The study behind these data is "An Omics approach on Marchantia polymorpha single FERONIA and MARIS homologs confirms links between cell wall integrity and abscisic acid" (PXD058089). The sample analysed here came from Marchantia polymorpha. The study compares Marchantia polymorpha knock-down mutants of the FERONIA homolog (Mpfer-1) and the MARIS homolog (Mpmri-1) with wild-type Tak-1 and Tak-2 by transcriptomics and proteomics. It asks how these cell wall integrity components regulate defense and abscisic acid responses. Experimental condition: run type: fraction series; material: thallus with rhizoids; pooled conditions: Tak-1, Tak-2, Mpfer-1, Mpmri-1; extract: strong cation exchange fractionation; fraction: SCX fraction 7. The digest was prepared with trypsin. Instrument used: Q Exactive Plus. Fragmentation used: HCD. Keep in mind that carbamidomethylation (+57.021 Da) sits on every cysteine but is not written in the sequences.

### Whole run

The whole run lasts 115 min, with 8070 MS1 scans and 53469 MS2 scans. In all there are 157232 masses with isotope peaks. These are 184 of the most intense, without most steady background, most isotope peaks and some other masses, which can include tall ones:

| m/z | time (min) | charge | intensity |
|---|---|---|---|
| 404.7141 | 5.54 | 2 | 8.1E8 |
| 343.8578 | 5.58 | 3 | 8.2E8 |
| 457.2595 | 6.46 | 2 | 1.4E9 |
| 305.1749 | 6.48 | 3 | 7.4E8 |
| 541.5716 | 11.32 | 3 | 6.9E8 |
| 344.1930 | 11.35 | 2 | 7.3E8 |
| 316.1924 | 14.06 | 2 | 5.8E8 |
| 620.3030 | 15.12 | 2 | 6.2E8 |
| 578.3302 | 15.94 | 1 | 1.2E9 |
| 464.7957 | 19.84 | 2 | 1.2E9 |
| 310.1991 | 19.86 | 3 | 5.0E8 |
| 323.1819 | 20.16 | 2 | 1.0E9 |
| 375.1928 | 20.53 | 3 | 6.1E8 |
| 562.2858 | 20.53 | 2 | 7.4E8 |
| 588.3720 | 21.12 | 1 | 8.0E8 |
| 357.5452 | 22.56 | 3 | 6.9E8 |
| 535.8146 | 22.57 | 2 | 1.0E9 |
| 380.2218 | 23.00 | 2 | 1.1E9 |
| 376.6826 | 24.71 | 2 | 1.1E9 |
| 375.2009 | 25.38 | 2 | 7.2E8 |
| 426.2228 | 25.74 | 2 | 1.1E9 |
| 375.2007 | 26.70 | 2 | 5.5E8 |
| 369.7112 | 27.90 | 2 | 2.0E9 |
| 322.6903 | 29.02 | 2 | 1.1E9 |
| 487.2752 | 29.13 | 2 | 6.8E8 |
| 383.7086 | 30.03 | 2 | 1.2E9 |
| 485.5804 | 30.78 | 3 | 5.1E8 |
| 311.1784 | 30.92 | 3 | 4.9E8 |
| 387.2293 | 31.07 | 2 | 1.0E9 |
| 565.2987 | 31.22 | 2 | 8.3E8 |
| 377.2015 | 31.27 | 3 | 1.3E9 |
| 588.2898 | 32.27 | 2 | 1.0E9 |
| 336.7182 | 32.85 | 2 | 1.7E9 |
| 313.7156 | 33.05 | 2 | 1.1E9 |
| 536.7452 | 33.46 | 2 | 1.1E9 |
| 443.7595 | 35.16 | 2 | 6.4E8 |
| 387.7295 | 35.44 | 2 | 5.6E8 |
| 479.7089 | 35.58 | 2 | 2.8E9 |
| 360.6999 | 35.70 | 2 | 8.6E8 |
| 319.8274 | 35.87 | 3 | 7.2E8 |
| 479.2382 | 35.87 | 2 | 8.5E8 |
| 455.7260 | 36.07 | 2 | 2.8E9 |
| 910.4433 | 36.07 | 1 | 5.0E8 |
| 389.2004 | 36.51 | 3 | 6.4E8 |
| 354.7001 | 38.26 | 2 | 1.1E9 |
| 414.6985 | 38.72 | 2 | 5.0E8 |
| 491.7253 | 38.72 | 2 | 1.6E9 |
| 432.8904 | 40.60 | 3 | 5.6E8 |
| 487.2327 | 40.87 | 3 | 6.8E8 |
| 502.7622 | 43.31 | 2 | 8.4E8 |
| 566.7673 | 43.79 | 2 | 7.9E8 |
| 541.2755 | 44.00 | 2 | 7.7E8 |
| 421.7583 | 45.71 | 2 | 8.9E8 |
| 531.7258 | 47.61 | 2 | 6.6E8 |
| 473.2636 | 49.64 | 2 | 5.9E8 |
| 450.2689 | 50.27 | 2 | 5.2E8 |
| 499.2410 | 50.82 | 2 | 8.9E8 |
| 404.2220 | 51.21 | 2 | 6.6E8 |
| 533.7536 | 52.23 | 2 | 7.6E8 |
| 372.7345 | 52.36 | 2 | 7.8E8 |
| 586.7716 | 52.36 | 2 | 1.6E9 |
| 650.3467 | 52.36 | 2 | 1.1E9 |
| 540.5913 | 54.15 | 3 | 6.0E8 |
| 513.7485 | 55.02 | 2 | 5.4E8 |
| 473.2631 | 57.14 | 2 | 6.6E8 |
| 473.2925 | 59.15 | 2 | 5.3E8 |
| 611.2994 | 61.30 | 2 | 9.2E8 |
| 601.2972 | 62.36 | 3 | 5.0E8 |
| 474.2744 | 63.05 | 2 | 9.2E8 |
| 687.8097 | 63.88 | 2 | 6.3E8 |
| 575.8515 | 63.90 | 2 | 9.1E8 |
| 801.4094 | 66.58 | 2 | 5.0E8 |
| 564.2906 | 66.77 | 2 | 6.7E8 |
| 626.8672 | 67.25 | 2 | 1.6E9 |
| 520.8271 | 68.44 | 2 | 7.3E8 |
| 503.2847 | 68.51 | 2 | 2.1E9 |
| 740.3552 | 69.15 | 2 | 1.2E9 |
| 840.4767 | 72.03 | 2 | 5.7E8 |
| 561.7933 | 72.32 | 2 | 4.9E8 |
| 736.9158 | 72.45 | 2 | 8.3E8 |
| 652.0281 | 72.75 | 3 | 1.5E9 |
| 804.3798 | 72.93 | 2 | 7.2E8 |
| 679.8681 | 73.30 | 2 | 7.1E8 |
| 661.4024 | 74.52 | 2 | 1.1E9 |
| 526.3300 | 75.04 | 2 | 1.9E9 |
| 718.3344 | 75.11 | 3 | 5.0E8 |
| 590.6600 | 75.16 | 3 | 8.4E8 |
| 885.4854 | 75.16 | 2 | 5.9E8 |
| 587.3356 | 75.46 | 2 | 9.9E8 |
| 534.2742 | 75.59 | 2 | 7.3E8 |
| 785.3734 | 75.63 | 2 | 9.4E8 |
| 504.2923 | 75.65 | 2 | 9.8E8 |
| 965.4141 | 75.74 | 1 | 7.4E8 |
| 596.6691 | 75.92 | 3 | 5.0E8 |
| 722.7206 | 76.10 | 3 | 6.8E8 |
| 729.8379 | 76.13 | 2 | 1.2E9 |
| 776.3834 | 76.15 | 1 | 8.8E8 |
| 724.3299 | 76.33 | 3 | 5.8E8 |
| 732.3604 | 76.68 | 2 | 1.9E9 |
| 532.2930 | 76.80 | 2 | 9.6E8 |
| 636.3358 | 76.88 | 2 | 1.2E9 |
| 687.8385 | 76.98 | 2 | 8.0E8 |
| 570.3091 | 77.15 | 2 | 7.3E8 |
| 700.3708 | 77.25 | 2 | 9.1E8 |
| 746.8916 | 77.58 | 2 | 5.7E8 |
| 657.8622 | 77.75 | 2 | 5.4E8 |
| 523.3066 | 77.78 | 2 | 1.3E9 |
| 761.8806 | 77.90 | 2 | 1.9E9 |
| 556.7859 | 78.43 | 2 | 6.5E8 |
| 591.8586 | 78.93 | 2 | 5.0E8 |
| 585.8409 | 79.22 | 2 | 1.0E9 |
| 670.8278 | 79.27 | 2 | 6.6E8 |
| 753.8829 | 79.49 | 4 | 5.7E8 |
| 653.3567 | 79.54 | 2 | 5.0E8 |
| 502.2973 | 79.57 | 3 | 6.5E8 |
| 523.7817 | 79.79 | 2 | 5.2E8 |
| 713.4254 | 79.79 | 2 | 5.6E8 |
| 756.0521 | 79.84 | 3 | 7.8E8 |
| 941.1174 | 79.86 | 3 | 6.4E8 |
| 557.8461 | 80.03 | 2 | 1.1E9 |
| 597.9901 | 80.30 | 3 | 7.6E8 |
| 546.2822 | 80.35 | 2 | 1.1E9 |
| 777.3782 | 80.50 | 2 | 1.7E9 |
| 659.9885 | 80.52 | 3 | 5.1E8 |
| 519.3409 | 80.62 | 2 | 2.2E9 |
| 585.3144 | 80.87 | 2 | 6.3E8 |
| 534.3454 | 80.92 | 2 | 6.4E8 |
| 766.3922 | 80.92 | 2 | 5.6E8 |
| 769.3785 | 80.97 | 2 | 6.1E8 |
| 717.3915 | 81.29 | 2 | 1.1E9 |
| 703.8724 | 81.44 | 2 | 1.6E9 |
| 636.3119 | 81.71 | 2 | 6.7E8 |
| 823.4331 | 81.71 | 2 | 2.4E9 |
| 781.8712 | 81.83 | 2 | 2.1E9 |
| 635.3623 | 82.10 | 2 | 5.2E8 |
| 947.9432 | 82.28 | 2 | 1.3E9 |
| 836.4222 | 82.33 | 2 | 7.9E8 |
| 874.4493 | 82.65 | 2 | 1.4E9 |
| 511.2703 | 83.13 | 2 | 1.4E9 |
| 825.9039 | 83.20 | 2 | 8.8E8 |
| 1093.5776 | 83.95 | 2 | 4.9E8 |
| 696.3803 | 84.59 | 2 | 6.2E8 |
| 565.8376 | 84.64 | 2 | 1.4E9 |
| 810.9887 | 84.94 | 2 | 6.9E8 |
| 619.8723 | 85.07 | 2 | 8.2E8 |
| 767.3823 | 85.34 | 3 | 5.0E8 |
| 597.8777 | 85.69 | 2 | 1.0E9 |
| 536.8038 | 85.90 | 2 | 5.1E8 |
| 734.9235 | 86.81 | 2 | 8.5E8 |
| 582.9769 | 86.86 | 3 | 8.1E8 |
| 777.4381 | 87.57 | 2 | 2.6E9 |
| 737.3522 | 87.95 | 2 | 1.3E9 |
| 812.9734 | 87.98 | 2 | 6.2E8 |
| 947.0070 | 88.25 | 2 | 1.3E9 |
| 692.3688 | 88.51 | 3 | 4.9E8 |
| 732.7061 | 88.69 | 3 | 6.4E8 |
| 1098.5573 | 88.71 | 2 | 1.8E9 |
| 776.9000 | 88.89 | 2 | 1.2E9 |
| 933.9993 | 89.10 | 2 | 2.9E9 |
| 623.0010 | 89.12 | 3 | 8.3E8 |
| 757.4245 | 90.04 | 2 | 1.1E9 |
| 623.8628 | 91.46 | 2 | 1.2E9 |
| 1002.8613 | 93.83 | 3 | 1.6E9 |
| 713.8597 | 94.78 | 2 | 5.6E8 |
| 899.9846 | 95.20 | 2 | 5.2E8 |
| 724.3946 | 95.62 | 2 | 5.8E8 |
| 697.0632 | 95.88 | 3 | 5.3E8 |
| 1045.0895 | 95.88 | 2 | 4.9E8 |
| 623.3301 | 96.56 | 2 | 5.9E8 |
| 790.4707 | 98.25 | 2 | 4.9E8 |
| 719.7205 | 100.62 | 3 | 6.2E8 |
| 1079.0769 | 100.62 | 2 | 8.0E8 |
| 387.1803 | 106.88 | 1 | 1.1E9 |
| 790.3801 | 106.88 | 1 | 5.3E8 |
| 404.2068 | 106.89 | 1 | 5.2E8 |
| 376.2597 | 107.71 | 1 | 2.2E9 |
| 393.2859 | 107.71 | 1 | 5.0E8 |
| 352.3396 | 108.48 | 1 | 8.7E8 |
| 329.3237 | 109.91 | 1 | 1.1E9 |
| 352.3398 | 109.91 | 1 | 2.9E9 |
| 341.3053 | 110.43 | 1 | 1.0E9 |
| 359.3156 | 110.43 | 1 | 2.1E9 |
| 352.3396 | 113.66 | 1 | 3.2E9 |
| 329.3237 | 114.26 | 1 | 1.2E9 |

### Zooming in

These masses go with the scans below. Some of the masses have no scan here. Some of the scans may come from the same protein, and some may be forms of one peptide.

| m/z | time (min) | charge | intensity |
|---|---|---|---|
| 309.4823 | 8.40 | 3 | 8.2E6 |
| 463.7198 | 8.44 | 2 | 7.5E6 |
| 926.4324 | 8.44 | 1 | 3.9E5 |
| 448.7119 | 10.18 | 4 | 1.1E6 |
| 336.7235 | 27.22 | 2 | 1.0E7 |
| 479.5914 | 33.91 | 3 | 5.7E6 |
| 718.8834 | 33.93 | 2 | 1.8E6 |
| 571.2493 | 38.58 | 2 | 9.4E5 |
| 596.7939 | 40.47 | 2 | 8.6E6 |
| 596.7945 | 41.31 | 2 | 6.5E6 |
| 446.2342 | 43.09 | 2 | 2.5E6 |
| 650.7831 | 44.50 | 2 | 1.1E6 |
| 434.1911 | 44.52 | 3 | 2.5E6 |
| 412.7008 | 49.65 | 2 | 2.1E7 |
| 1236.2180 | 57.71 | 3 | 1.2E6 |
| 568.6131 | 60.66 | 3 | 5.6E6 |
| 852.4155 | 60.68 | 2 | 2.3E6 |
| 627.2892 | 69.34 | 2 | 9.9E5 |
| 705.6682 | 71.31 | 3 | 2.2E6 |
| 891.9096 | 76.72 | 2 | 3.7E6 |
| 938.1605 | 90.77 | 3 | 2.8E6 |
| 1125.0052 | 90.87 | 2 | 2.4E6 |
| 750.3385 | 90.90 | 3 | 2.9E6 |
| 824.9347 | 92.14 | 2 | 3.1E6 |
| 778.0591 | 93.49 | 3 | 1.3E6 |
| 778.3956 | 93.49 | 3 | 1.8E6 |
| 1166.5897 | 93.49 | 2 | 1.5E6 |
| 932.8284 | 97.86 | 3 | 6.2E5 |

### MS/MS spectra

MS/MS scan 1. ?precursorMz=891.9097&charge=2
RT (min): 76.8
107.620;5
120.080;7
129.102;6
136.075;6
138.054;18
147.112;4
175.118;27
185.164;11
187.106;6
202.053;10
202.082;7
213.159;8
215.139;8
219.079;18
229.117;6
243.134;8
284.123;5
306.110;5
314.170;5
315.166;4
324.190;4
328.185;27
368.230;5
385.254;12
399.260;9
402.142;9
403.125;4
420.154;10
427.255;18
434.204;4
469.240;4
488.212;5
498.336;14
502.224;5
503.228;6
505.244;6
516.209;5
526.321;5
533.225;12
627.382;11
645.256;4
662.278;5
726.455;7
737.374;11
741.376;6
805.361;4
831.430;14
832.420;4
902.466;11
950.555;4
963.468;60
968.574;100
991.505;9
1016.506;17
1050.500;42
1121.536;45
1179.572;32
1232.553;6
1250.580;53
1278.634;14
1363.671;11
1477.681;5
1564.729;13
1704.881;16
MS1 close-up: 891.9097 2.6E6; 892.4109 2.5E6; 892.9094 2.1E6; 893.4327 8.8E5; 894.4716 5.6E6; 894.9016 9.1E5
What each peak is: 175.118 [y1], 737.374 [y6], 963.468 [y8], 1050.500 [y9], 1121.536 [y10], 1250.580 [y11], 1363.671 [y12], 1564.729 [y14], 219.079 [b2], 306.110 [b3], 420.154 [b4], 662.278 [b6], 402.142 [b4-H2O], 403.125 [b4-NH3], 469.240 [b5-CH4SO], 516.209 [b5-NH3], 645.256 [b6-NH3], 202.082 [internal-SN], 215.139 [internal-IE-CO], 243.134 [internal-IE], 284.123 [internal-PEG], 314.170 [internal-IEA], 315.166 [internal-SNI], 120.080 [Imm-F]
Candidate: AM[Oxidation]SNIEASPEGFNMLR (prob. 99%)
Protein: Uncharacterized protein (AXG93_638s1360, A0A176W543)

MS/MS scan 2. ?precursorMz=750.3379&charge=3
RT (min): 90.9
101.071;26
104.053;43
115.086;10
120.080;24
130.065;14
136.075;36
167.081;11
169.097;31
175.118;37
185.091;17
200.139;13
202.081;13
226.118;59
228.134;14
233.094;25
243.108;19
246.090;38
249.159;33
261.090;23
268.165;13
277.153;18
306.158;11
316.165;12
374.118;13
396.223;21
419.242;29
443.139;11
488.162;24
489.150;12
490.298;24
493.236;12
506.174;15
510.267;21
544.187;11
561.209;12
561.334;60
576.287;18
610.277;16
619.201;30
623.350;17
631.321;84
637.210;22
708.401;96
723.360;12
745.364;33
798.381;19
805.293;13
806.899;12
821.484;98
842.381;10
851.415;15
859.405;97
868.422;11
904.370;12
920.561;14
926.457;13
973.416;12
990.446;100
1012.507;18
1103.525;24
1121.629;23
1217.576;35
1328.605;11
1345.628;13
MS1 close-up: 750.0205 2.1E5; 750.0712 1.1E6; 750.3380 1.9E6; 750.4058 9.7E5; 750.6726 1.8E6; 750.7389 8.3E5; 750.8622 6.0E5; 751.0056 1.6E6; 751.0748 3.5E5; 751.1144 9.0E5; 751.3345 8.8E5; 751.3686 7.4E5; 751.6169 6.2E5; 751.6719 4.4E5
What each peak is: 175.118 [y1], 306.158 [y2], 419.242 [y3], 631.321 [y5], 316.165 [y5++], 745.364 [y6], 859.405 [y7], 990.446 [y8], 1103.525 [y9], 1217.576 [y10], 1345.628 [y11], 806.899 [y14++], 261.090 [b2], 506.174 [b4], 637.210 [b5], 805.293 [b7], 904.370 [b8], 842.381 [y7-NH3], 973.416 [y8-NH3], 1328.605 [y11-NH3], 798.381 [y14-NH3++], 374.118 [b3-H2O], 488.162 [b4-H2O], 489.150 [b4-NH3], 619.201 [b5-H2O], 233.094 [a2], 169.097 [internal-PA], 200.139 [internal-VQ-CO], 228.134 [internal-VQ], 243.108 [internal-QN], 246.090 [internal-MN], 268.165 [internal-PAV], 396.223 [internal-PAVQ], 510.267 [internal-PAVQN], 623.350 [internal-PAVQNL], 101.071 [Imm-Q], 104.053 [Imm-M]
Candidate: EMMNMPAVQNLMNNPDLMR (prob. 99%)
Protein: Uncharacterized protein (AXG93_638s1360, A0A176W543)
Further peaks fit a co-eluting peptide: LYPQPDATLQSNVLFATTLR/3 at m/z 750.07, with 277.153 [b2], 490.298 [y4], 561.334 [y5], 708.401 [y6], 821.484 [y7], 1121.629 [y10]

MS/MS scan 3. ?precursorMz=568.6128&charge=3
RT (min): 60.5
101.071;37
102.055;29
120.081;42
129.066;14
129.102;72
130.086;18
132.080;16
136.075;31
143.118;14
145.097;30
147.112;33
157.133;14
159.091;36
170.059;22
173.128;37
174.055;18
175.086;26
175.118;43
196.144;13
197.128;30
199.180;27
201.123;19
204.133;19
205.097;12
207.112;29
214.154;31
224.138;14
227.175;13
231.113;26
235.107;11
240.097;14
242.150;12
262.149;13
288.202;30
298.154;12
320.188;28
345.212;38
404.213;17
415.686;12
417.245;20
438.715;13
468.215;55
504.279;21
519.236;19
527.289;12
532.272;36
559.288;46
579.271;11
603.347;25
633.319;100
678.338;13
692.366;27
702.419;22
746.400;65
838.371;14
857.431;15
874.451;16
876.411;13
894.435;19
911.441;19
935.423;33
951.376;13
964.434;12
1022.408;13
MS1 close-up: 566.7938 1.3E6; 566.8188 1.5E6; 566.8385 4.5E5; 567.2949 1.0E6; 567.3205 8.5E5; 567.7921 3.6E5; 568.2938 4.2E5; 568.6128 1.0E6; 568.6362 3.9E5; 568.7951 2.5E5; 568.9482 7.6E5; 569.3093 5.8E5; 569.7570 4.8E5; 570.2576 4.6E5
What each peak is: 175.118 [y1], 288.202 [y2], 417.245 [y3], 532.272 [y4], 633.319 [y5], 746.400 [y6], 415.686 [b6++], 857.431 [y7-NH3], 298.154 [b2-NH3], 101.071 [Imm-Q], 102.055 [Imm-E], 159.091 [Imm-W]
Candidate: WKEEQEQLTDELR (prob. 99%)
Protein: DOG1 domain-containing protein (AXG93_4129s1010, A0A176VE34)

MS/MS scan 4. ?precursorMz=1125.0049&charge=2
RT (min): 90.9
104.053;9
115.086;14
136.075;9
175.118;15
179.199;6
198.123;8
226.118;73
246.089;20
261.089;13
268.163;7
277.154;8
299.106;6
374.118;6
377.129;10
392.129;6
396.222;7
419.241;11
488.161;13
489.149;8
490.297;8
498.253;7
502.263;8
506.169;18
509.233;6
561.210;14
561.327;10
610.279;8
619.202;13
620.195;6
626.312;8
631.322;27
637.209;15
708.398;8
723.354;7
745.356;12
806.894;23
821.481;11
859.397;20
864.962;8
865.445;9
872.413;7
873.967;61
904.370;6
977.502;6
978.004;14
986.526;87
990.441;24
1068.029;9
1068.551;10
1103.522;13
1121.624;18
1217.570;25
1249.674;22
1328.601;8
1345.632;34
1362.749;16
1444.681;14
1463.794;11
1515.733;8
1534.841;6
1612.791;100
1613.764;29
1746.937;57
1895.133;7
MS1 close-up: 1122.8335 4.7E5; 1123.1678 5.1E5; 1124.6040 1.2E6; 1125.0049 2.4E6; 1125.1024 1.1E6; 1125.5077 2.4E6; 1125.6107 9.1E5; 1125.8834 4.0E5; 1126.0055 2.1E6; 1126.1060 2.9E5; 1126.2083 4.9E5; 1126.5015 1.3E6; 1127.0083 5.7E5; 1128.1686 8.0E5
Same neutral mass as scan 2, at another charge and at about the same time. Shared peaks include scan 2's y5, y6, y7, y8, y9, y10, y11 and y14++.
What each peak is: 175.118 [y1], 419.241 [y3], 631.322 [y5], 745.356 [y6], 859.397 [y7], 990.441 [y8], 1103.522 [y9], 1217.570 [y10], 1345.632 [y11], 1444.681 [y12], 1515.733 [y13], 1612.791 [y14], 806.894 [y14++], 872.413 [y15++], 261.089 [b2], 392.129 [b3], 506.169 [b4], 637.209 [b5], 904.370 [b8], 1328.601 [y11-NH3], 374.118 [b3-H2O], 488.161 [b4-H2O], 489.149 [b4-NH3], 619.202 [b5-H2O], 246.089 [internal-MN], 268.163 [internal-PAV], 377.129 [internal-MMN], 396.222 [internal-PAVQ], 104.053 [Imm-M]
Candidate: EMMNMPAVQNLMNNPDLMR (prob. 99%)
Protein: Uncharacterized protein (AXG93_638s1360, A0A176W543)
Further peaks fit a co-eluting peptide: LYPQPDATLQSNVLFATTLR/2 at m/z 1124.61, with 277.154 [b2], 490.297 [y4], 502.263 [b4], 708.398 [y6], 821.481 [y7], 1121.624 [y10], 1249.674 [y11], 1534.841 [y14], 1746.937 [y16]

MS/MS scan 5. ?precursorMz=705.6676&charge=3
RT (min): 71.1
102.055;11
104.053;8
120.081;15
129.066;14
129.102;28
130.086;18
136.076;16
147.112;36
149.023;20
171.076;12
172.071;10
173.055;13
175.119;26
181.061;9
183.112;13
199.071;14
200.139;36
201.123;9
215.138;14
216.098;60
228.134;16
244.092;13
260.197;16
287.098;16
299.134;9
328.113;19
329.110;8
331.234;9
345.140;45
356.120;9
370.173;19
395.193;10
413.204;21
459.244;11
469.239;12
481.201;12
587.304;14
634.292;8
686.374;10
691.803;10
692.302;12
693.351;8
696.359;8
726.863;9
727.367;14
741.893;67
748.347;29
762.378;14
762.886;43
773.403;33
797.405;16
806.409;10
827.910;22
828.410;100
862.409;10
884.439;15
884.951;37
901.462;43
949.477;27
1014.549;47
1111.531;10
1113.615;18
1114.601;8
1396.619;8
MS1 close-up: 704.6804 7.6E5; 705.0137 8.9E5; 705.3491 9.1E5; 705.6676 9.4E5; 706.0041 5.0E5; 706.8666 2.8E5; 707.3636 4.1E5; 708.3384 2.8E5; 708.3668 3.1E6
What each peak is: nothing assigned
Candidate: unknown

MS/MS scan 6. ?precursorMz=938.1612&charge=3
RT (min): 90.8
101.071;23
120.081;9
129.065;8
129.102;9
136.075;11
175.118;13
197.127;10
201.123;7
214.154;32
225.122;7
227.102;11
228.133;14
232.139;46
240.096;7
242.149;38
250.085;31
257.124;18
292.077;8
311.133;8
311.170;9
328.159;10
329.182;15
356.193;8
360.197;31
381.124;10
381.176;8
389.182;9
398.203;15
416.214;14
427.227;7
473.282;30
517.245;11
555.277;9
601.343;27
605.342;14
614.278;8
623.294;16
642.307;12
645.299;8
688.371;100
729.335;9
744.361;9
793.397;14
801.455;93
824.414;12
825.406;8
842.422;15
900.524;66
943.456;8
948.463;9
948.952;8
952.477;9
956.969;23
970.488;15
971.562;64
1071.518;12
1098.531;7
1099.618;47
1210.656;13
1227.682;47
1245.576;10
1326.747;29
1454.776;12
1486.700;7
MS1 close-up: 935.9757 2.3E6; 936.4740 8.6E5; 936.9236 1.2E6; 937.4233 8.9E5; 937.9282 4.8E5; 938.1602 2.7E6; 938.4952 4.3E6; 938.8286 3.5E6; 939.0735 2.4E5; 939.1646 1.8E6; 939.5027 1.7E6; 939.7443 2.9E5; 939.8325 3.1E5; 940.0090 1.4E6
What each peak is: 175.118 [y1], 232.139 [y2], 360.197 [y3], 473.282 [y4], 601.343 [y5], 688.371 [y6], 801.455 [y7], 900.524 [y8], 971.562 [y9], 1099.618 [y10], 1227.682 [y11], 1326.747 [y12], 242.149 [b2], 329.182 [b3], 416.214 [b4], 642.307 [b6], 729.335 [b7], 842.422 [b8], 970.488 [b9], 1098.531 [b10], 1245.576 [b11], 1210.656 [y11-NH3], 605.342 [y11-H2O++], 225.122 [b2-NH3], 311.170 [b3-H2O], 398.203 [b4-H2O], 824.414 [b8-H2O], 952.477 [b9-H2O], 101.071 [a1], 214.154 [a2], 201.123 [internal-IS], 227.102 [internal-PE], 228.133 [internal-QV], 257.124 [internal-QQ], 328.159 [internal-QQA], 356.193 [internal-QVQ], 389.182 [internal-QM[Oxidation]L], 427.227 [internal-VQQA], 517.245 [internal-LQQM[Oxidation]], 555.277 [internal-PESLQ]
Candidate: QISSPESLQQM[Oxidation]LQVQQAVLSQLQGR (prob. 98%)
Protein: Uncharacterized protein (AXG93_638s1360, A0A176W543)

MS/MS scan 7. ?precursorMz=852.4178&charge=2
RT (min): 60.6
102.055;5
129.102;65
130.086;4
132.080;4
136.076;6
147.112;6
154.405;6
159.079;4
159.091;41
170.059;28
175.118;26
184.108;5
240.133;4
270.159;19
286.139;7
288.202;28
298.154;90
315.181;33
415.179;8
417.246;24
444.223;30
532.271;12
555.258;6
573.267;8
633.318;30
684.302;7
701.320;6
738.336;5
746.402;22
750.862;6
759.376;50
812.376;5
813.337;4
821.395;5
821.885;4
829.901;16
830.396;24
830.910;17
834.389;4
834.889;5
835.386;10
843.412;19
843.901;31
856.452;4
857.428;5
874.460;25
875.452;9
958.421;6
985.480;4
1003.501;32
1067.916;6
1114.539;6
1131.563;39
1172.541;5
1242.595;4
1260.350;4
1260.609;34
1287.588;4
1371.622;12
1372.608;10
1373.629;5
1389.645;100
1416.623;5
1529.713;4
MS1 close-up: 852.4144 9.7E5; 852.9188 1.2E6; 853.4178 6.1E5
The same neutral mass as scan 3, at another charge and at about the same time. Recurring here: scan 3's y1, y2, y3, y4, y5 and y6.
What each peak is: 175.118 [y1], 288.202 [y2], 417.246 [y3], 532.271 [y4], 633.318 [y5], 746.402 [y6], 874.460 [y7], 1003.501 [y8], 1131.563 [y9], 1260.609 [y10], 1389.645 [y11], 759.376 [y12++], 315.181 [b2], 444.223 [b3], 573.267 [b4], 701.320 [b5], 958.421 [b7], 1172.541 [b9], 1287.588 [b10], 1416.623 [b11], 1529.713 [b12], 856.452 [y7-H2O], 857.428 [y7-NH3], 1114.539 [y9-NH3], 1242.595 [y10-H2O], 1371.622 [y11-H2O], 1372.608 [y11-NH3], 750.862 [y12-NH3++], 298.154 [b2-NH3], 555.258 [b4-H2O], 684.302 [b5-NH3], 813.337 [b6-NH3], 843.412 [precursor-H2O++], 843.901 [precursor-NH3++], 102.055 [Imm-E], 159.091 [Imm-W]
Candidate: WKEEQEQLTDELR (prob. 99%)
Protein: DOG1 domain-containing protein (AXG93_4129s1010, A0A176VE34)

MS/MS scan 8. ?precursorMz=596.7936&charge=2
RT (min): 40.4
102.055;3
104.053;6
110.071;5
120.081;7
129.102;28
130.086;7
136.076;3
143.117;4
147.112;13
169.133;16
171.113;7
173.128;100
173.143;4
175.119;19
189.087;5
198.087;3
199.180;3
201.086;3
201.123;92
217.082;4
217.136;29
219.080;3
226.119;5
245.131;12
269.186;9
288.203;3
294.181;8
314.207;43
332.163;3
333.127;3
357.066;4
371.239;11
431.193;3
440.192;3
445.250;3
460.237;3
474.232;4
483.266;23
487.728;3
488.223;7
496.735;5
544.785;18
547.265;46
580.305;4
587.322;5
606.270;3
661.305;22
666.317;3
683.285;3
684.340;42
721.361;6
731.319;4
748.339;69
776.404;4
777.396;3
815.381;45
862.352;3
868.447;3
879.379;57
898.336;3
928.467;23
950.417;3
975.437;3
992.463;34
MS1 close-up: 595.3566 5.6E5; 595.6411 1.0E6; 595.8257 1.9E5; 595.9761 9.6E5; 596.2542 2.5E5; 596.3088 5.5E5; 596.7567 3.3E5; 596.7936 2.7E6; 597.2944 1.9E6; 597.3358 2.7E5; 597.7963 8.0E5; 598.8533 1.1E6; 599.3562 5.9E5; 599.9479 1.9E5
What each peak is: 175.119 [y1], 547.265 [y4], 661.305 [y5], 748.339 [y6], 879.379 [y7], 440.192 [y7++], 992.463 [y8], 496.735 [y8++], 201.123 [b2], 314.207 [b3], 445.250 [b4], 483.266 [y4-CH4SO], 684.340 [y6-CH4SO], 731.319 [y6-NH3], 815.381 [y7-CH4SO], 862.352 [y7-NH3], 928.467 [y8-CH4SO], 975.437 [y8-NH3], 487.728 [y8-H2O++], 488.223 [y8-NH3++], 173.128 [a2], 217.136 [internal-IM-CO], 219.080 [internal-MS], 226.119 [internal-PQ], 245.131 [internal-IM], 332.163 [internal-IMS], 104.053 [Imm-M]
Candidate: SIIMSNPQM[Oxidation]R (prob. 99%)
Protein: Uncharacterized protein (AXG93_638s1360, A0A176W543)

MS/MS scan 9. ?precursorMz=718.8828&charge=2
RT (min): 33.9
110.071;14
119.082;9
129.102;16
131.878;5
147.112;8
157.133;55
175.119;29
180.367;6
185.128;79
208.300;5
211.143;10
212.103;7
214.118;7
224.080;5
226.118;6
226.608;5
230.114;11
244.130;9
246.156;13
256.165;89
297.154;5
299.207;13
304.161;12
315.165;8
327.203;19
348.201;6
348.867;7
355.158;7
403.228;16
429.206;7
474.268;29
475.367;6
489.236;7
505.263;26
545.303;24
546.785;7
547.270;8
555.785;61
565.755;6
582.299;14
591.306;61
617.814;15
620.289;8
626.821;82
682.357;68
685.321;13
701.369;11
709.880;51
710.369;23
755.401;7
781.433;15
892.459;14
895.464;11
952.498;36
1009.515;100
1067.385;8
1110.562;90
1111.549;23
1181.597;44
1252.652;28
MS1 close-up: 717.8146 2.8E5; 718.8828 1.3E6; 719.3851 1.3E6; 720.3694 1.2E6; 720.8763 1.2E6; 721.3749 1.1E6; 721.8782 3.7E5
What each peak is: 175.119 [y1], 304.161 [y2], 403.228 [y3], 474.268 [y4], 545.303 [y5], 682.357 [y6], 781.433 [y7], 895.464 [y8], 952.498 [y9], 1009.515 [y10], 505.263 [y10++], 1110.562 [y11], 555.785 [y11++], 1181.597 [y12], 591.306 [y12++], 1252.652 [y13], 626.821 [y13++], 185.128 [b2], 256.165 [b3], 327.203 [b4], 755.401 [b9], 892.459 [b10], 546.785 [y11-H2O++], 547.270 [y11-NH3++], 582.299 [y12-H2O++], 617.814 [y13-H2O++], 157.133 [a2], 299.207 [a4], 709.880 [precursor-H2O++], 710.369 [precursor-NH3++], 212.103 [internal-ATG-H2O], 214.118 [internal-NV], 226.118 [internal-AAT-H2O], 230.114 [internal-ATG], 244.130 [internal-AAT], 110.071 [Imm-H]
Candidate: ALAATGGNVHAAVER (prob. 99%)
Protein: Uncharacterized protein (AXG93_638s1360, A0A176W543)

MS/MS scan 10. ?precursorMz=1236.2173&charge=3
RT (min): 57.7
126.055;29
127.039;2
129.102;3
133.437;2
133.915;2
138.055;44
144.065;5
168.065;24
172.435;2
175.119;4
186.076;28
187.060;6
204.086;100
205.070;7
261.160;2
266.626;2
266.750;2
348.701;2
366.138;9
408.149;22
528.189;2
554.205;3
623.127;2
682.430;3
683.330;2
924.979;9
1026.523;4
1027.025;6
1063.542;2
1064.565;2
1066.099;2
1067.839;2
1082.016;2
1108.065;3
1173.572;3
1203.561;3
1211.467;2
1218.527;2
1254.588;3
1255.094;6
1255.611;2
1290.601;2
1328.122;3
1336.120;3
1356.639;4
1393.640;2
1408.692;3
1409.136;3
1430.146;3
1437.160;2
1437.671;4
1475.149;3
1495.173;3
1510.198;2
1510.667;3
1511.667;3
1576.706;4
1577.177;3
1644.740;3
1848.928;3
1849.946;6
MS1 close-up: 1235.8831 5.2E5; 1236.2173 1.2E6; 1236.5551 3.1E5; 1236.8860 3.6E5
What each peak is: nothing assigned
Candidate: none found

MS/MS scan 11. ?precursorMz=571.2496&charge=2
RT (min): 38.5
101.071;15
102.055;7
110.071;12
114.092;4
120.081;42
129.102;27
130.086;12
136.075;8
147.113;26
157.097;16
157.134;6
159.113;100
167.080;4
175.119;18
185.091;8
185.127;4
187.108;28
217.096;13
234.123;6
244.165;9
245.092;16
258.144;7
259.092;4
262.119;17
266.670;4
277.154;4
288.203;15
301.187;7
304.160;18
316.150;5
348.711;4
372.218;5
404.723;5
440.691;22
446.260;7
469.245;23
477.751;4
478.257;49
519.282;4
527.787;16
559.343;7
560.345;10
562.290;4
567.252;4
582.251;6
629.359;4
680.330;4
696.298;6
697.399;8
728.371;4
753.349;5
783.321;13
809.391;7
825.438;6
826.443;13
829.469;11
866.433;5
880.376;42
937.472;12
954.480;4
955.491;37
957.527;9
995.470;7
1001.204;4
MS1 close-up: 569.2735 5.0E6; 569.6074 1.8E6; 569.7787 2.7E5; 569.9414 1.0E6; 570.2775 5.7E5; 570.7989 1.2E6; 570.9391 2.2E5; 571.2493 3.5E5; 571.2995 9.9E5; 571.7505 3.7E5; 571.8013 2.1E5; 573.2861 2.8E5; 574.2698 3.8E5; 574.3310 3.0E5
What each peak is: 175.119 [y1], 304.160 [y2], 582.251 [y4], 696.298 [y5], 783.321 [y6], 880.376 [y7], 440.691 [y7++], 262.119 [b2], 245.092 [b2-NH3], 234.123 [a2], 102.055 [Imm-E], 120.081 [Imm-F], 136.075 [Imm-Y]
Candidate: FNPSNYDER (prob. 90%)
Protein: Uncharacterized protein (MARPO_0107s0021, A0A2R6WD14)
Further peaks fit a co-eluting peptide: SVEEHLGLEK/2 at m/z 570.80, with 147.113 [y1], 187.108 [b2], 316.150 [b3], 446.260 [y4], 559.343 [y5], 954.480 [y8]

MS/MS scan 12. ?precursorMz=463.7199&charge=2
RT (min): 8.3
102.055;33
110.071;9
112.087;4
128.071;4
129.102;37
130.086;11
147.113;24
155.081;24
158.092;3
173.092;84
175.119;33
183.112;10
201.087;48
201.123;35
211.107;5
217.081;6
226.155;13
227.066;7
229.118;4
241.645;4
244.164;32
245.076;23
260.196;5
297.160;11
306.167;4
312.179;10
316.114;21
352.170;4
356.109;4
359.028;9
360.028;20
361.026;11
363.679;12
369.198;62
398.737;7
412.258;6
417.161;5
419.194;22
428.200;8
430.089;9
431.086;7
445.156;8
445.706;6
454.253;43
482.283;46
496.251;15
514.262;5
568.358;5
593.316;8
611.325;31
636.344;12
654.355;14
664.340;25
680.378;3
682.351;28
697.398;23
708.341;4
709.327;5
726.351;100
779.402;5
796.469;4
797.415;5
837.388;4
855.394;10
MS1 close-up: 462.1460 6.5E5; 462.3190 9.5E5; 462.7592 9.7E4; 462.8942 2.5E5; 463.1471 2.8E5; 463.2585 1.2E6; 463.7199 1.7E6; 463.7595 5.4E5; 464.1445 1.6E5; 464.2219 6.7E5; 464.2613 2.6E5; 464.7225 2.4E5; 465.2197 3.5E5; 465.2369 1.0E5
What each peak is: 175.119 [y1], 312.179 [y2], 369.198 [y3], 482.283 [y4], 241.645 [y4++], 611.325 [y5], 306.167 [y5++], 726.351 [y6], 363.679 [y6++], 855.394 [y7], 428.200 [y7++], 201.087 [b2], 316.114 [b3], 445.156 [b4], 158.092 [y1-NH3], 352.170 [y3-NH3], 593.316 [y5-H2O], 297.160 [y5-H2O++], 708.341 [y6-H2O], 709.327 [y6-NH3], 837.388 [y7-H2O], 419.194 [y7-H2O++], 173.092 [a2], 417.161 [a4], 217.081 [internal-ED-CO], 227.066 [internal-ED-H2O], 245.076 [internal-ED], 102.055 [Imm-E], 110.071 [Imm-H], 112.087 [Imm-R-NH3]
Candidate: AEDELGHR (prob. 99%)
Protein: DOG1 domain-containing protein (AXG93_4129s1010, A0A176VE34)
Further peaks fit a co-eluting peptide: EVERPAPK/2 at m/z 463.26, with 147.113 [y1], 229.118 [b2], 244.164 [y2], 412.258 [y4], 514.262 [b4], 568.358 [y5], 682.351 [b6], 697.398 [y6], 779.402 [b7], 796.469 [y7]

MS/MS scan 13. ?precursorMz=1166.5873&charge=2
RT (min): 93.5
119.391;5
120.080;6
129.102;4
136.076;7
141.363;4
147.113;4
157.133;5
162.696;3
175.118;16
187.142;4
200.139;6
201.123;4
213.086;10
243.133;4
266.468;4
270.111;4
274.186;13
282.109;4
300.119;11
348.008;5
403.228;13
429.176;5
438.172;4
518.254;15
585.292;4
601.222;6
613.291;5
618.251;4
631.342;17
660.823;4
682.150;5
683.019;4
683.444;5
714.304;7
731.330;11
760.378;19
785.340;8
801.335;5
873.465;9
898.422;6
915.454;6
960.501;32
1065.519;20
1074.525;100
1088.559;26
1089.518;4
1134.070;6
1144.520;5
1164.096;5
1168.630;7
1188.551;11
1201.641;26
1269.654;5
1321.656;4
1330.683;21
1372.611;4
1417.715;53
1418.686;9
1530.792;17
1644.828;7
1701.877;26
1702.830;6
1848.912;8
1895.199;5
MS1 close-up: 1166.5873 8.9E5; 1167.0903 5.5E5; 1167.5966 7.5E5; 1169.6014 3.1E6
What each peak is: 175.118 [y1], 274.186 [y2], 403.228 [y3], 518.254 [y4], 631.342 [y5], 760.378 [y6], 873.465 [y7], 960.501 [y8], 1088.559 [y9], 1201.641 [y10], 1330.683 [y11], 1417.715 [y12], 1530.792 [y13], 1644.828 [y14], 1701.877 [y15], 1848.912 [y16], 1074.525 [y19++], 915.454 [b9], 1065.519 [y19-H2O++], 613.291 [b6-H2O], 785.340 [b8-NH3], 898.422 [b9-NH3], 157.133 [a2], 201.123 [internal-LS], 213.086 [internal-PD], 243.133 [internal-EL], 282.109 [internal-PDS-H2O], 300.119 [internal-PDS], 618.251 [internal-PDSFGN], 120.080 [Imm-F]
Candidate: ALPDSFGNLSELQSLEIDEVR (prob. 99%)
Protein: a variant or close relative of Uncharacterized protein (MARPO_0107s0021, A0A2R6WD14)

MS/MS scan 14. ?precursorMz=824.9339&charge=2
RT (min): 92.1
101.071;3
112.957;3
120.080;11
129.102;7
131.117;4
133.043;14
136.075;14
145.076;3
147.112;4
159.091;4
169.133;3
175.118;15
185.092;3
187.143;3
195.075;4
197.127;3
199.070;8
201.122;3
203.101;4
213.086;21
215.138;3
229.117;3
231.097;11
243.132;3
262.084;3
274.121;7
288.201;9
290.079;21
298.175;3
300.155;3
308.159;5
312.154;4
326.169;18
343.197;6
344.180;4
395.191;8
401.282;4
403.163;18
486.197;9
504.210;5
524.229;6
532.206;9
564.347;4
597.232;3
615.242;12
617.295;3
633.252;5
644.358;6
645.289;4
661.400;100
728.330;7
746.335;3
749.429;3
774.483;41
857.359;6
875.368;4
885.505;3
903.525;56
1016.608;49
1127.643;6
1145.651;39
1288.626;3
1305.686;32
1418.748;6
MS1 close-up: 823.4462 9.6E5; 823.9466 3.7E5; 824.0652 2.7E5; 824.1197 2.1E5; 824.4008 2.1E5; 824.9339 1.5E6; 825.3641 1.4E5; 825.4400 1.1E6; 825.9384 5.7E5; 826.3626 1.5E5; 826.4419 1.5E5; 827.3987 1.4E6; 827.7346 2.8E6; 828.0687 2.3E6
What each peak is: 175.118 [y1], 288.201 [y2], 401.282 [y3], 564.347 [y4], 661.400 [y5], 774.483 [y6], 903.525 [y7], 1016.608 [y8], 1145.651 [y9], 1305.686 [y10], 231.097 [b2], 344.180 [b3], 504.210 [b4], 633.252 [b5], 746.335 [b6], 1127.643 [y9-H2O], 213.086 [b2-H2O], 326.169 [b3-H2O], 486.197 [b4-H2O], 615.242 [b5-H2O], 728.330 [b6-H2O], 857.359 [b7-H2O], 203.101 [a2], 187.143 [internal-TL-CO], 197.127 [internal-TL-H2O], 215.138 [internal-TL], 243.132 [internal-EL], 262.084 [internal-CE-CO], 274.121 [internal-LC], 290.079 [internal-CE], 403.163 [internal-LCE], 532.206 [internal-CELE], 133.043 [Imm-C(cam)], 136.075 [Imm-Y]
Candidate: ETLCELEIPYILR (prob. 99%)
Protein: GST N-terminal domain-containing protein (Mp_6g02770, A0AAF6BMW2)

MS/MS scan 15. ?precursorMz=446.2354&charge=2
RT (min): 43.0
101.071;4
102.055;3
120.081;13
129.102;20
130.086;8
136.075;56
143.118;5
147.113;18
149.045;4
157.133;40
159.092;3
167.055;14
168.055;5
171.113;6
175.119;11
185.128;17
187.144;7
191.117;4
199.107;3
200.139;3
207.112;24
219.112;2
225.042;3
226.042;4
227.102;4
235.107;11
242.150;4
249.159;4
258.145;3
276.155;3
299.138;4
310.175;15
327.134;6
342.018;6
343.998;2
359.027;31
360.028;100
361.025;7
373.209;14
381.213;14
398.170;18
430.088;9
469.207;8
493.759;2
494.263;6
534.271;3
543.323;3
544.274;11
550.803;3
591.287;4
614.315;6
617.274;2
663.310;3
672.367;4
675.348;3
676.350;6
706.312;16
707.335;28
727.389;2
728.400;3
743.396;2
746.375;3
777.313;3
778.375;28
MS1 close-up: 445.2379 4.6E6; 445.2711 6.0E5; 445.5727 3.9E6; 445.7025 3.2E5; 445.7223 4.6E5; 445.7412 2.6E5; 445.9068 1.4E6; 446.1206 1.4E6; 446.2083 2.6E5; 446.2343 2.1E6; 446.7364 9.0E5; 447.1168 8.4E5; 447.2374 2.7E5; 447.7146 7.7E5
What each peak is: 147.113 [y1], 310.175 [y2], 381.213 [y3], 544.274 [y4], 707.335 [y5], 778.375 [y6], 185.128 [b2], 129.102 [y1-H2O], 130.086 [y1-NH3], 157.133 [a2], 398.170 [internal-AYY], 469.207 [internal-AYYA], 136.075 [Imm-Y]
Candidate: IAYYAYK (prob. 99%)
Protein: Transmembrane protein 230 (AXG93_131s1150, A0A176W1P2)

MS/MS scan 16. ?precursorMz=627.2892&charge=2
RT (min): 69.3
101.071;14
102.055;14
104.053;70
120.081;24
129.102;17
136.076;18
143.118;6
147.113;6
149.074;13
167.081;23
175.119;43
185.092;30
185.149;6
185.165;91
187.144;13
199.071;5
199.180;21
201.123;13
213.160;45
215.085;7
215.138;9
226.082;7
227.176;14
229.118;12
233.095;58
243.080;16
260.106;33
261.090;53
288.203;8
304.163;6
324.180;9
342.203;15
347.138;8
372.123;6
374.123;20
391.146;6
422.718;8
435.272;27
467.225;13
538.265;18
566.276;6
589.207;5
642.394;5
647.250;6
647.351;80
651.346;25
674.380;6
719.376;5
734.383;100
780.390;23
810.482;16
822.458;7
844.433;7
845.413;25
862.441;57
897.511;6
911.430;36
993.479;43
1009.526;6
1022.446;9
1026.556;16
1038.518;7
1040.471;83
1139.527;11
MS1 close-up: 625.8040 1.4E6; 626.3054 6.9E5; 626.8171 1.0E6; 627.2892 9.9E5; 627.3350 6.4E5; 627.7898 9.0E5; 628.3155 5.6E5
What each peak is: 175.119 [y1], 288.203 [y2], 435.272 [y3], 647.351 [y5], 324.180 [y5++], 734.383 [y6], 862.441 [y7], 993.479 [y8], 261.090 [b2], 844.433 [y7-H2O], 845.413 [y7-NH3], 422.718 [y7-H2O++], 243.080 [b2-H2O], 374.123 [b3-H2O], 589.207 [b5-H2O], 102.055 [a1], 233.095 [a2], 167.081 [internal-SP-H2O], 185.092 [internal-SP], 260.106 [internal-MQ], 347.138 [internal-MQS], 391.146 [internal-MMQ], 101.071 [Imm-Q], 104.053 [Imm-M], 120.081 [Imm-F]
Candidate: EMMQSPDFIR (prob. 99%)
Protein: Uncharacterized protein (AXG93_638s1360, A0A176W543)

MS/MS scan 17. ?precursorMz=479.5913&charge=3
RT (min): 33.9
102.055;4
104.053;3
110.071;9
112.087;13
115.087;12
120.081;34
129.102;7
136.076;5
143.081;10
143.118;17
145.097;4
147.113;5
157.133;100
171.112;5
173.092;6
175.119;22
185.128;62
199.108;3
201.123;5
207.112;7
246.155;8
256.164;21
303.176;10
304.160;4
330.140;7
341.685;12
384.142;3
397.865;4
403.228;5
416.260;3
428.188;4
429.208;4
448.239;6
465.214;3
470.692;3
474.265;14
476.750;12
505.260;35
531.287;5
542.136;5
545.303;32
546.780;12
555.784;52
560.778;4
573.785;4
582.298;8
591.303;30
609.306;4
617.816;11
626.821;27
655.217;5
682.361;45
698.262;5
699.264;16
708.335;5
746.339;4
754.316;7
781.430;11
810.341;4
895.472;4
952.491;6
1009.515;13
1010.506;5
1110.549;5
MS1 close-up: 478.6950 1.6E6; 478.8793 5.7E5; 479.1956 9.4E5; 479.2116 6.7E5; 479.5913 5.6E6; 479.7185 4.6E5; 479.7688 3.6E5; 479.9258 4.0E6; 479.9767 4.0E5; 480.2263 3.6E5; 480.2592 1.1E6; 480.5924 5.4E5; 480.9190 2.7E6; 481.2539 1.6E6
Same neutral mass as scan 9, at another charge and at about the same time. Shared peaks include scan 9's y7, y8, y9, y10, y10++, y11++, y12++ and y13++.
What each peak is: 175.119 [y1], 304.160 [y2], 403.228 [y3], 474.265 [y4], 545.303 [y5], 682.361 [y6], 341.685 [y6++], 781.430 [y7], 895.472 [y8], 448.239 [y8++], 952.491 [y9], 476.750 [y9++], 1009.515 [y10], 505.260 [y10++], 555.784 [y11++], 591.303 [y12++], 626.821 [y13++], 185.128 [b2], 256.164 [b3], 546.780 [y11-H2O++], 582.298 [y12-H2O++], 617.816 [y13-H2O++], 157.133 [a2], 115.087 [internal-AA-CO], 143.081 [internal-AA], 143.118 [internal-AV-CO], 145.097 [internal-AT-CO], 171.112 [internal-AV], 173.092 [internal-AT], 330.140 [internal-TGGN], 102.055 [Imm-E], 110.071 [Imm-H], 112.087 [Imm-R-NH3]
Candidate: ALAATGGNVHAAVER (prob. 99%)
Protein: Uncharacterized protein (AXG93_638s1360, A0A176W543)

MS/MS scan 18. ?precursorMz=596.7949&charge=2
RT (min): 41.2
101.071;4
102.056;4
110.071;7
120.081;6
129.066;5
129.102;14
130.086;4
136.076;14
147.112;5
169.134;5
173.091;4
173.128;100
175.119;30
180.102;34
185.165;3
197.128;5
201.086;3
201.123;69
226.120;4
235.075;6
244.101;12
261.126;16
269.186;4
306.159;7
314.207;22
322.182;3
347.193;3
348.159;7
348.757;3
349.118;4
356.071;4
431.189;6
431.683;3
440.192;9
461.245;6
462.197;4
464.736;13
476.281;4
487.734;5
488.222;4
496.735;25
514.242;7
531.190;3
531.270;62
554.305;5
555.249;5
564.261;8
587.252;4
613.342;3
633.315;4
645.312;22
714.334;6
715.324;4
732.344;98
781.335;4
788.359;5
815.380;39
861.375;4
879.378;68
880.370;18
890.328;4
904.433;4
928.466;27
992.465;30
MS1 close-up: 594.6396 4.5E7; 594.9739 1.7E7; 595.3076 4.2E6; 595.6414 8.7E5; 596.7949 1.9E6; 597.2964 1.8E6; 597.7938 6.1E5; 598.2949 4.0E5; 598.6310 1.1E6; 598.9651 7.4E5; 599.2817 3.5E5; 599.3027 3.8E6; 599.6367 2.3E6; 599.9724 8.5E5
The same precursor as scan 8. A modification may sit on another residue here, which would move the fragments between the two sites. Recurring here: that scan's b2, b3, y1, y7, y7++, y8 and y8++.
What each peak is: 175.119 [y1], 306.159 [y2], 531.270 [y4], 645.312 [y5], 732.344 [y6], 879.378 [y7], 440.192 [y7++], 992.465 [y8], 496.735 [y8++], 201.123 [b2], 314.207 [b3], 461.245 [b4], 514.242 [y4-NH3], 714.334 [y6-H2O], 715.324 [y6-NH3], 815.380 [y7-CH4SO], 861.375 [y7-H2O], 431.189 [y7-H2O++], 431.683 [y7-NH3++], 928.466 [y8-CH4SO], 464.736 [y8-CH4SO++], 487.734 [y8-H2O++], 488.222 [y8-NH3++], 173.128 [a2], 226.120 [internal-PQ], 235.075 [internal-M[Oxidation]S], 261.126 [internal-IM[Oxidation]], 348.159 [internal-IM[Oxidation]S], 349.118 [internal-M[Oxidation]SN], 101.071 [Imm-Q]
Candidate: SIIM[Oxidation]SNPQMR (prob. 99%)
Protein: Uncharacterized protein (AXG93_638s1360, A0A176W543)

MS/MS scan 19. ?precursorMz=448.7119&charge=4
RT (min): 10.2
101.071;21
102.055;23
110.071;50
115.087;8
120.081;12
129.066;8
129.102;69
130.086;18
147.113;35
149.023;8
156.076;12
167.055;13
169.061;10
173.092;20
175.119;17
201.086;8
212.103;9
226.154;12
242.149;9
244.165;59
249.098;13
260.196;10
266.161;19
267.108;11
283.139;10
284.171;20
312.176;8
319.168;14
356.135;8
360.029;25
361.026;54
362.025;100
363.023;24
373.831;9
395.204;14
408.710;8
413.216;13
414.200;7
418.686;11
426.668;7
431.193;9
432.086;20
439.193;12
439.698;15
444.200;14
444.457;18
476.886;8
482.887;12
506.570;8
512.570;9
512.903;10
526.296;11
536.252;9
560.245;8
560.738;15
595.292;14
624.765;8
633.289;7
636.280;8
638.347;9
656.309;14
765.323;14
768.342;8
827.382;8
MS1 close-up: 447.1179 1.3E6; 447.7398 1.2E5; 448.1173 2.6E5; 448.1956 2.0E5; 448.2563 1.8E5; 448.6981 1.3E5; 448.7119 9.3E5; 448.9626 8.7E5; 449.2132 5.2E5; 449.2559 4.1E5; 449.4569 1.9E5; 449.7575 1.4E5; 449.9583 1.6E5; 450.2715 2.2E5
What each peak is: 147.113 [y1], 284.171 [y2], 413.216 [y3], 526.296 [y4], 827.382 [y7], 414.200 [y7++], 512.570 [y13+++], 536.252 [y14+++], 129.102 [y1-H2O], 130.086 [y1-NH3], 266.161 [y2-H2O], 395.204 [y3-H2O], 319.168 [y5-H2O++], 595.292 [y10-H2O++], 169.061 [b2-NH3], 439.193 [b5-H2O], 560.245 [b11-H2O++], 560.738 [b11-NH3++], 624.765 [b12-H2O++], 101.071 [a1], 444.457 [precursor-NH3++++], 102.055 [Imm-E], 110.071 [Imm-H], 512.903 [y13+++ iso1]
Candidate: QGAAEQHKN[Deamidated]GDELEHK (prob. 80%); else QGAAEQ[Deamidated]HKNGDELEHK (prob. 5%)
Protein: DOG1 domain-containing protein (AXG93_4129s1010, A0A176VE34)

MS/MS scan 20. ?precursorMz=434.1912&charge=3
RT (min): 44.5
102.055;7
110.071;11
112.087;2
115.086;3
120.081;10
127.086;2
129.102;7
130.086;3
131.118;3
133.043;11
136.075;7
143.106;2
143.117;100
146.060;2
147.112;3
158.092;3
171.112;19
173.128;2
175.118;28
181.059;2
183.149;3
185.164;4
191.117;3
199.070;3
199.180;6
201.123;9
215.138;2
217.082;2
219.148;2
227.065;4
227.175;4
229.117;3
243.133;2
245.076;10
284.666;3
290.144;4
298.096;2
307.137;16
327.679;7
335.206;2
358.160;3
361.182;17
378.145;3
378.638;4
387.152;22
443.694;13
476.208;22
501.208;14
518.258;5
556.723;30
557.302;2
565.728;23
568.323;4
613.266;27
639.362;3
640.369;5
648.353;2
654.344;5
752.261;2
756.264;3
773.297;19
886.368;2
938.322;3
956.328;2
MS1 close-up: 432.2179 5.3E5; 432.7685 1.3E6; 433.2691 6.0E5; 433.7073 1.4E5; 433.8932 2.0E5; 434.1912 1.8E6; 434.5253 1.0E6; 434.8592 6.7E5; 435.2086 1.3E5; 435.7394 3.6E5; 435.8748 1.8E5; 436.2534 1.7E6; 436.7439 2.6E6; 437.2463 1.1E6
What each peak is: 175.118 [y1], 290.144 [y2], 361.182 [y3], 476.208 [y4], 613.266 [y5], 307.137 [y5++], 773.297 [y6], 387.152 [y6++], 443.694 [y7++], 501.208 [y8++], 565.728 [y9++], 171.112 [b2], 158.092 [y1-NH3], 756.264 [y6-NH3], 378.145 [y6-H2O++], 378.638 [y6-NH3++], 556.723 [y9-H2O++], 143.117 [a2], 201.123 [internal-DL-CO], 215.138 [internal-LE-CO], 217.082 [internal-ED-CO], 227.065 [internal-ED-H2O], 229.117 [internal-DL], 243.133 [internal-LE], 245.076 [internal-ED], 298.096 [internal-CH], 358.160 [internal-LED], 102.055 [Imm-E], 110.071 [Imm-H], 112.087 [Imm-R-NH3], 133.043 [Imm-C(cam)]
Candidate: GLEDLCHDADR (prob. 99%)
Protein: DOG1 domain-containing protein (AXG93_4129s1010, A0A176VE34)

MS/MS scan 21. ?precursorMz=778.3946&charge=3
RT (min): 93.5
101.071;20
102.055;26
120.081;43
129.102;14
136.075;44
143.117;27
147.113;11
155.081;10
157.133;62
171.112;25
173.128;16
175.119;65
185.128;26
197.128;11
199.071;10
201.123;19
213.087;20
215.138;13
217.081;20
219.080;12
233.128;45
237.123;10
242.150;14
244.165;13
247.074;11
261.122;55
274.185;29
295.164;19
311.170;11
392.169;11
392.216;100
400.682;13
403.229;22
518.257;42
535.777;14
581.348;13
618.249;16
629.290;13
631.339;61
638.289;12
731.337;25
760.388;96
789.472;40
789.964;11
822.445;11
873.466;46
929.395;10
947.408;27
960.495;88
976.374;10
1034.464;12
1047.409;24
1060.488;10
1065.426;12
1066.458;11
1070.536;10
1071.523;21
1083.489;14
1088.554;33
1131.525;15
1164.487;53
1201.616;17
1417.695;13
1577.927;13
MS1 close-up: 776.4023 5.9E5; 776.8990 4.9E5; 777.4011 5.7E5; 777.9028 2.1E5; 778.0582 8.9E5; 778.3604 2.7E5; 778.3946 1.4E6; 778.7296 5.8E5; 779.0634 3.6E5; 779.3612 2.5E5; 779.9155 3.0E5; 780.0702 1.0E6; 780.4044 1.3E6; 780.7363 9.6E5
What each peak is: 175.119 [y1], 274.185 [y2], 403.229 [y3], 518.257 [y4], 631.339 [y5], 760.388 [y6], 873.466 [y7], 960.495 [y8], 1088.554 [y9], 185.128 [b2], 1131.525 [b11], 1070.536 [y9-H2O], 1071.523 [y9-NH3], 535.777 [y9-H2O++], 157.133 [a2], 173.128 [internal-LS-CO], 199.071 [internal-SE-H2O], 201.123 [internal-LS], 213.087 [internal-PD], 217.081 [internal-SE], 242.150 [internal-LQ], 618.249 [internal-PDSFGN], 101.071 [Imm-Q], 102.055 [Imm-E], 120.081 [Imm-F]
Candidate: ALPDSFGNLSELQSLEIDEVR via the M+1 peak (prob. 99%)
Protein: a variant or close relative of Uncharacterized protein (MARPO_0107s0021, A0A2R6WD14)

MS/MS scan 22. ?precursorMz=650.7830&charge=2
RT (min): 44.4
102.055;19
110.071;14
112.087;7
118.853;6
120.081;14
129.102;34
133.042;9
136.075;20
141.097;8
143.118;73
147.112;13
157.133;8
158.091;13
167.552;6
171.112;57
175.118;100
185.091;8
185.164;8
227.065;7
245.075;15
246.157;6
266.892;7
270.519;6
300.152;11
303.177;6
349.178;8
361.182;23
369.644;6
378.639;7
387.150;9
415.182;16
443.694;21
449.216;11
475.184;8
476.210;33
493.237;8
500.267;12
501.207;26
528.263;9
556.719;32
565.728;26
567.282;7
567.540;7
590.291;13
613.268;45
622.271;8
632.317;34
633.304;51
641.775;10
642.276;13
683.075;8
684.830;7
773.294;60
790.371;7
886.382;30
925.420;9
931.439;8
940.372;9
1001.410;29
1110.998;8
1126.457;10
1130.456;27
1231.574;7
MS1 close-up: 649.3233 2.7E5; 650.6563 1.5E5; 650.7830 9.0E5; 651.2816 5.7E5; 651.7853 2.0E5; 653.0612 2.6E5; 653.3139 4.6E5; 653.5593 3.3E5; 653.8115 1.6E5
Same neutral mass as scan 20, at another charge and at about the same time. Shared peaks include that scan's y3, y4, y5, y6, y6++, y7++, y8++ and y9++.
What each peak is: 175.118 [y1], 361.182 [y3], 476.210 [y4], 613.268 [y5], 773.294 [y6], 387.150 [y6++], 886.382 [y7], 443.694 [y7++], 1001.410 [y8], 501.207 [y8++], 1130.456 [y9], 565.728 [y9++], 622.271 [y10++], 171.112 [b2], 300.152 [b3], 415.182 [b4], 528.263 [b5], 940.372 [b8], 1126.457 [b10], 158.091 [y1-NH3], 378.639 [y6-NH3++], 556.719 [y9-H2O++], 143.118 [a2], 500.267 [a5], 641.775 [precursor-H2O++], 642.276 [precursor-NH3++], 227.065 [internal-ED-H2O], 245.075 [internal-ED], 102.055 [Imm-E], 110.071 [Imm-H], 112.087 [Imm-R-NH3], 133.042 [Imm-C(cam)]
Candidate: GLEDLCHDADR (prob. 99%)
Protein: DOG1 domain-containing protein (AXG93_4129s1010, A0A176VE34)

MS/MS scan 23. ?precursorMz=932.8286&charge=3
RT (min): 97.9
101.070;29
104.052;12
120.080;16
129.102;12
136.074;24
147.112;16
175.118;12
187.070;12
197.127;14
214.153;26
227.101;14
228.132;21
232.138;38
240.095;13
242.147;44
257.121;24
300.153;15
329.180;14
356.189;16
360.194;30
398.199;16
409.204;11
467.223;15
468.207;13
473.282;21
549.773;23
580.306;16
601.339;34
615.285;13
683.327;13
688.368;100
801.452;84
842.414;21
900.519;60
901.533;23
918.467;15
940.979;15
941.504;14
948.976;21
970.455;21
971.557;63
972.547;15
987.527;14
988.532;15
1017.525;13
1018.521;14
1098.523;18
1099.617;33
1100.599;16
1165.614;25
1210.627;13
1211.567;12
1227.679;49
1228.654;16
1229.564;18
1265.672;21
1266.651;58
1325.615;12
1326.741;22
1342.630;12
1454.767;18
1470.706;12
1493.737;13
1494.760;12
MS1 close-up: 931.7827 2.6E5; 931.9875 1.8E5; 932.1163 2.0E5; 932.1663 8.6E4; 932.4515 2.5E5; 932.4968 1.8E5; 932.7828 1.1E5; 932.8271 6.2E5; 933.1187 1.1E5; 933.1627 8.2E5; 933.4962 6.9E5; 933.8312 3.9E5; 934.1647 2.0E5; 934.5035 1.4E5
Against scan 6, the neutral mass is about 16.00 Da lighter. Recurring here: scan 6's y5, y6, y7, y8, y9, y10, y11 and y12. Moved by the same mass: that scan's b11 to 1229.564.
What each peak is: 175.118 [y1], 232.138 [y2], 360.194 [y3], 473.282 [y4], 601.339 [y5], 688.368 [y6], 801.452 [y7], 900.519 [y8], 971.557 [y9], 1099.617 [y10], 1227.679 [y11], 1326.741 [y12], 242.147 [b2], 329.180 [b3], 842.414 [b8], 1098.523 [b10], 1229.564 [b11], 1470.706 [b13], 1210.627 [y11-NH3], 398.199 [b4-H2O], 1211.567 [b11-H2O], 1325.615 [b12-NH3], 101.070 [a1], 214.153 [a2], 227.101 [internal-PE], 228.132 [internal-QV], 257.121 [internal-QQ], 356.189 [internal-QVQ], 683.327 [internal-PESLQQ], 104.052 [Imm-M]
Candidate: QISSPESLQQMLQVQQAVLSQLQGR (prob. 98%)
Protein: Uncharacterized protein (AXG93_638s1360, A0A176W543)

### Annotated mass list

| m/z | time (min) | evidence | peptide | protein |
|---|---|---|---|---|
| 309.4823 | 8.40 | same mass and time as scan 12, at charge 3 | AEDELGHR | DOG1 domain-containing protein (A0A176VE34) |
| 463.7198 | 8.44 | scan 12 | AEDELGHR | DOG1 domain-containing protein (A0A176VE34) |
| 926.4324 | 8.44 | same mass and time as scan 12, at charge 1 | AEDELGHR | DOG1 domain-containing protein (A0A176VE34) |
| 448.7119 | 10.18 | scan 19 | QGAAEQHKN[Deamidated]GDELEHK (site uncertain) | DOG1 domain-containing protein (A0A176VE34) |
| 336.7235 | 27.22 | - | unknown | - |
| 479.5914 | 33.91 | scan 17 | ALAATGGNVHAAVER | Uncharacterized protein (A0A176W543) |
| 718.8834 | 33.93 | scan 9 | ALAATGGNVHAAVER | Uncharacterized protein (A0A176W543) |
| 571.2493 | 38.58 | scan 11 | FNPSNYDER | Uncharacterized protein (A0A2R6WD14) |
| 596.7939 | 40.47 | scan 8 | SIIMSNPQM[Oxidation]R | Uncharacterized protein (A0A176W543) |
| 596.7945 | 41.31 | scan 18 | SIIM[Oxidation]SNPQMR | Uncharacterized protein (A0A176W543) |
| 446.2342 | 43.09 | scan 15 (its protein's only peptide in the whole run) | IAYYAYK | Transmembrane protein 230 (A0A176W1P2) (rests on one peptide) |
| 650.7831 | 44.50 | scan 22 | GLEDLCHDADR | DOG1 domain-containing protein (A0A176VE34) |
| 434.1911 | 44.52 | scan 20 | GLEDLCHDADR | DOG1 domain-containing protein (A0A176VE34) |
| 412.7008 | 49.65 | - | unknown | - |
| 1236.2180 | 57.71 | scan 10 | unknown | - |
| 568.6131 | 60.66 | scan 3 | WKEEQEQLTDELR | DOG1 domain-containing protein (A0A176VE34) |
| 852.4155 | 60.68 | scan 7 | WKEEQEQLTDELR | DOG1 domain-containing protein (A0A176VE34) |
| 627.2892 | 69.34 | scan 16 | EMMQSPDFIR | Uncharacterized protein (A0A176W543) |
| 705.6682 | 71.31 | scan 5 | unknown | - |
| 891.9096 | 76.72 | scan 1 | AM[Oxidation]SNIEASPEGFNMLR | Uncharacterized protein (A0A176W543) |
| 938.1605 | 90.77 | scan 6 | QISSPESLQQM[Oxidation]LQVQQAVLSQLQGR | Uncharacterized protein (A0A176W543) |
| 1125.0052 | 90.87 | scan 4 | EMMNMPAVQNLMNNPDLMR | Uncharacterized protein (A0A176W543) |
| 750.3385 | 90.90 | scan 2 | EMMNMPAVQNLMNNPDLMR | Uncharacterized protein (A0A176W543) |
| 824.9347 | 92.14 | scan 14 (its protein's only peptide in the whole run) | ETLCELEIPYILR | GST N-terminal domain-containing protein (A0AAF6BMW2) (rests on one peptide) |
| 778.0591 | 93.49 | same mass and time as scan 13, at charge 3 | ALPDSFGNLSELQSLEIDEVR | a variant or close relative of Uncharacterized protein (A0A2R6WD14) |
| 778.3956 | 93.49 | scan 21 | ALPDSFGNLSELQSLEIDEVR via the M+1 peak | a variant or close relative of Uncharacterized protein (A0A2R6WD14) |
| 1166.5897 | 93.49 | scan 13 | ALPDSFGNLSELQSLEIDEVR | a variant or close relative of Uncharacterized protein (A0A2R6WD14) |
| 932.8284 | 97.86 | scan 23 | QISSPESLQQMLQVQQAVLSQLQGR | Uncharacterized protein (A0A176W543) |

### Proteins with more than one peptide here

- Scans 1, 2, 4, 6, 8, 9, 16, 17, 18 and 23: 6 peptides of Uncharacterized protein (AXG93_638s1360, A0A176W543). These scans cover residues 185-213, 255-270, 486-520 and 594-608 of its 614 residues.
- Scans 3, 7, 12, 19, 20 and 22: 4 peptides of DOG1 domain-containing protein (AXG93_4129s1010, A0A176VE34). These scans cover residues 19-31, 145-152, 198-208 and 248-263 of its 309 residues.
- Scans 11, 13 and 21: 2 peptides of Uncharacterized protein (MARPO_0107s0021, A0A2R6WD14) or of its close relatives.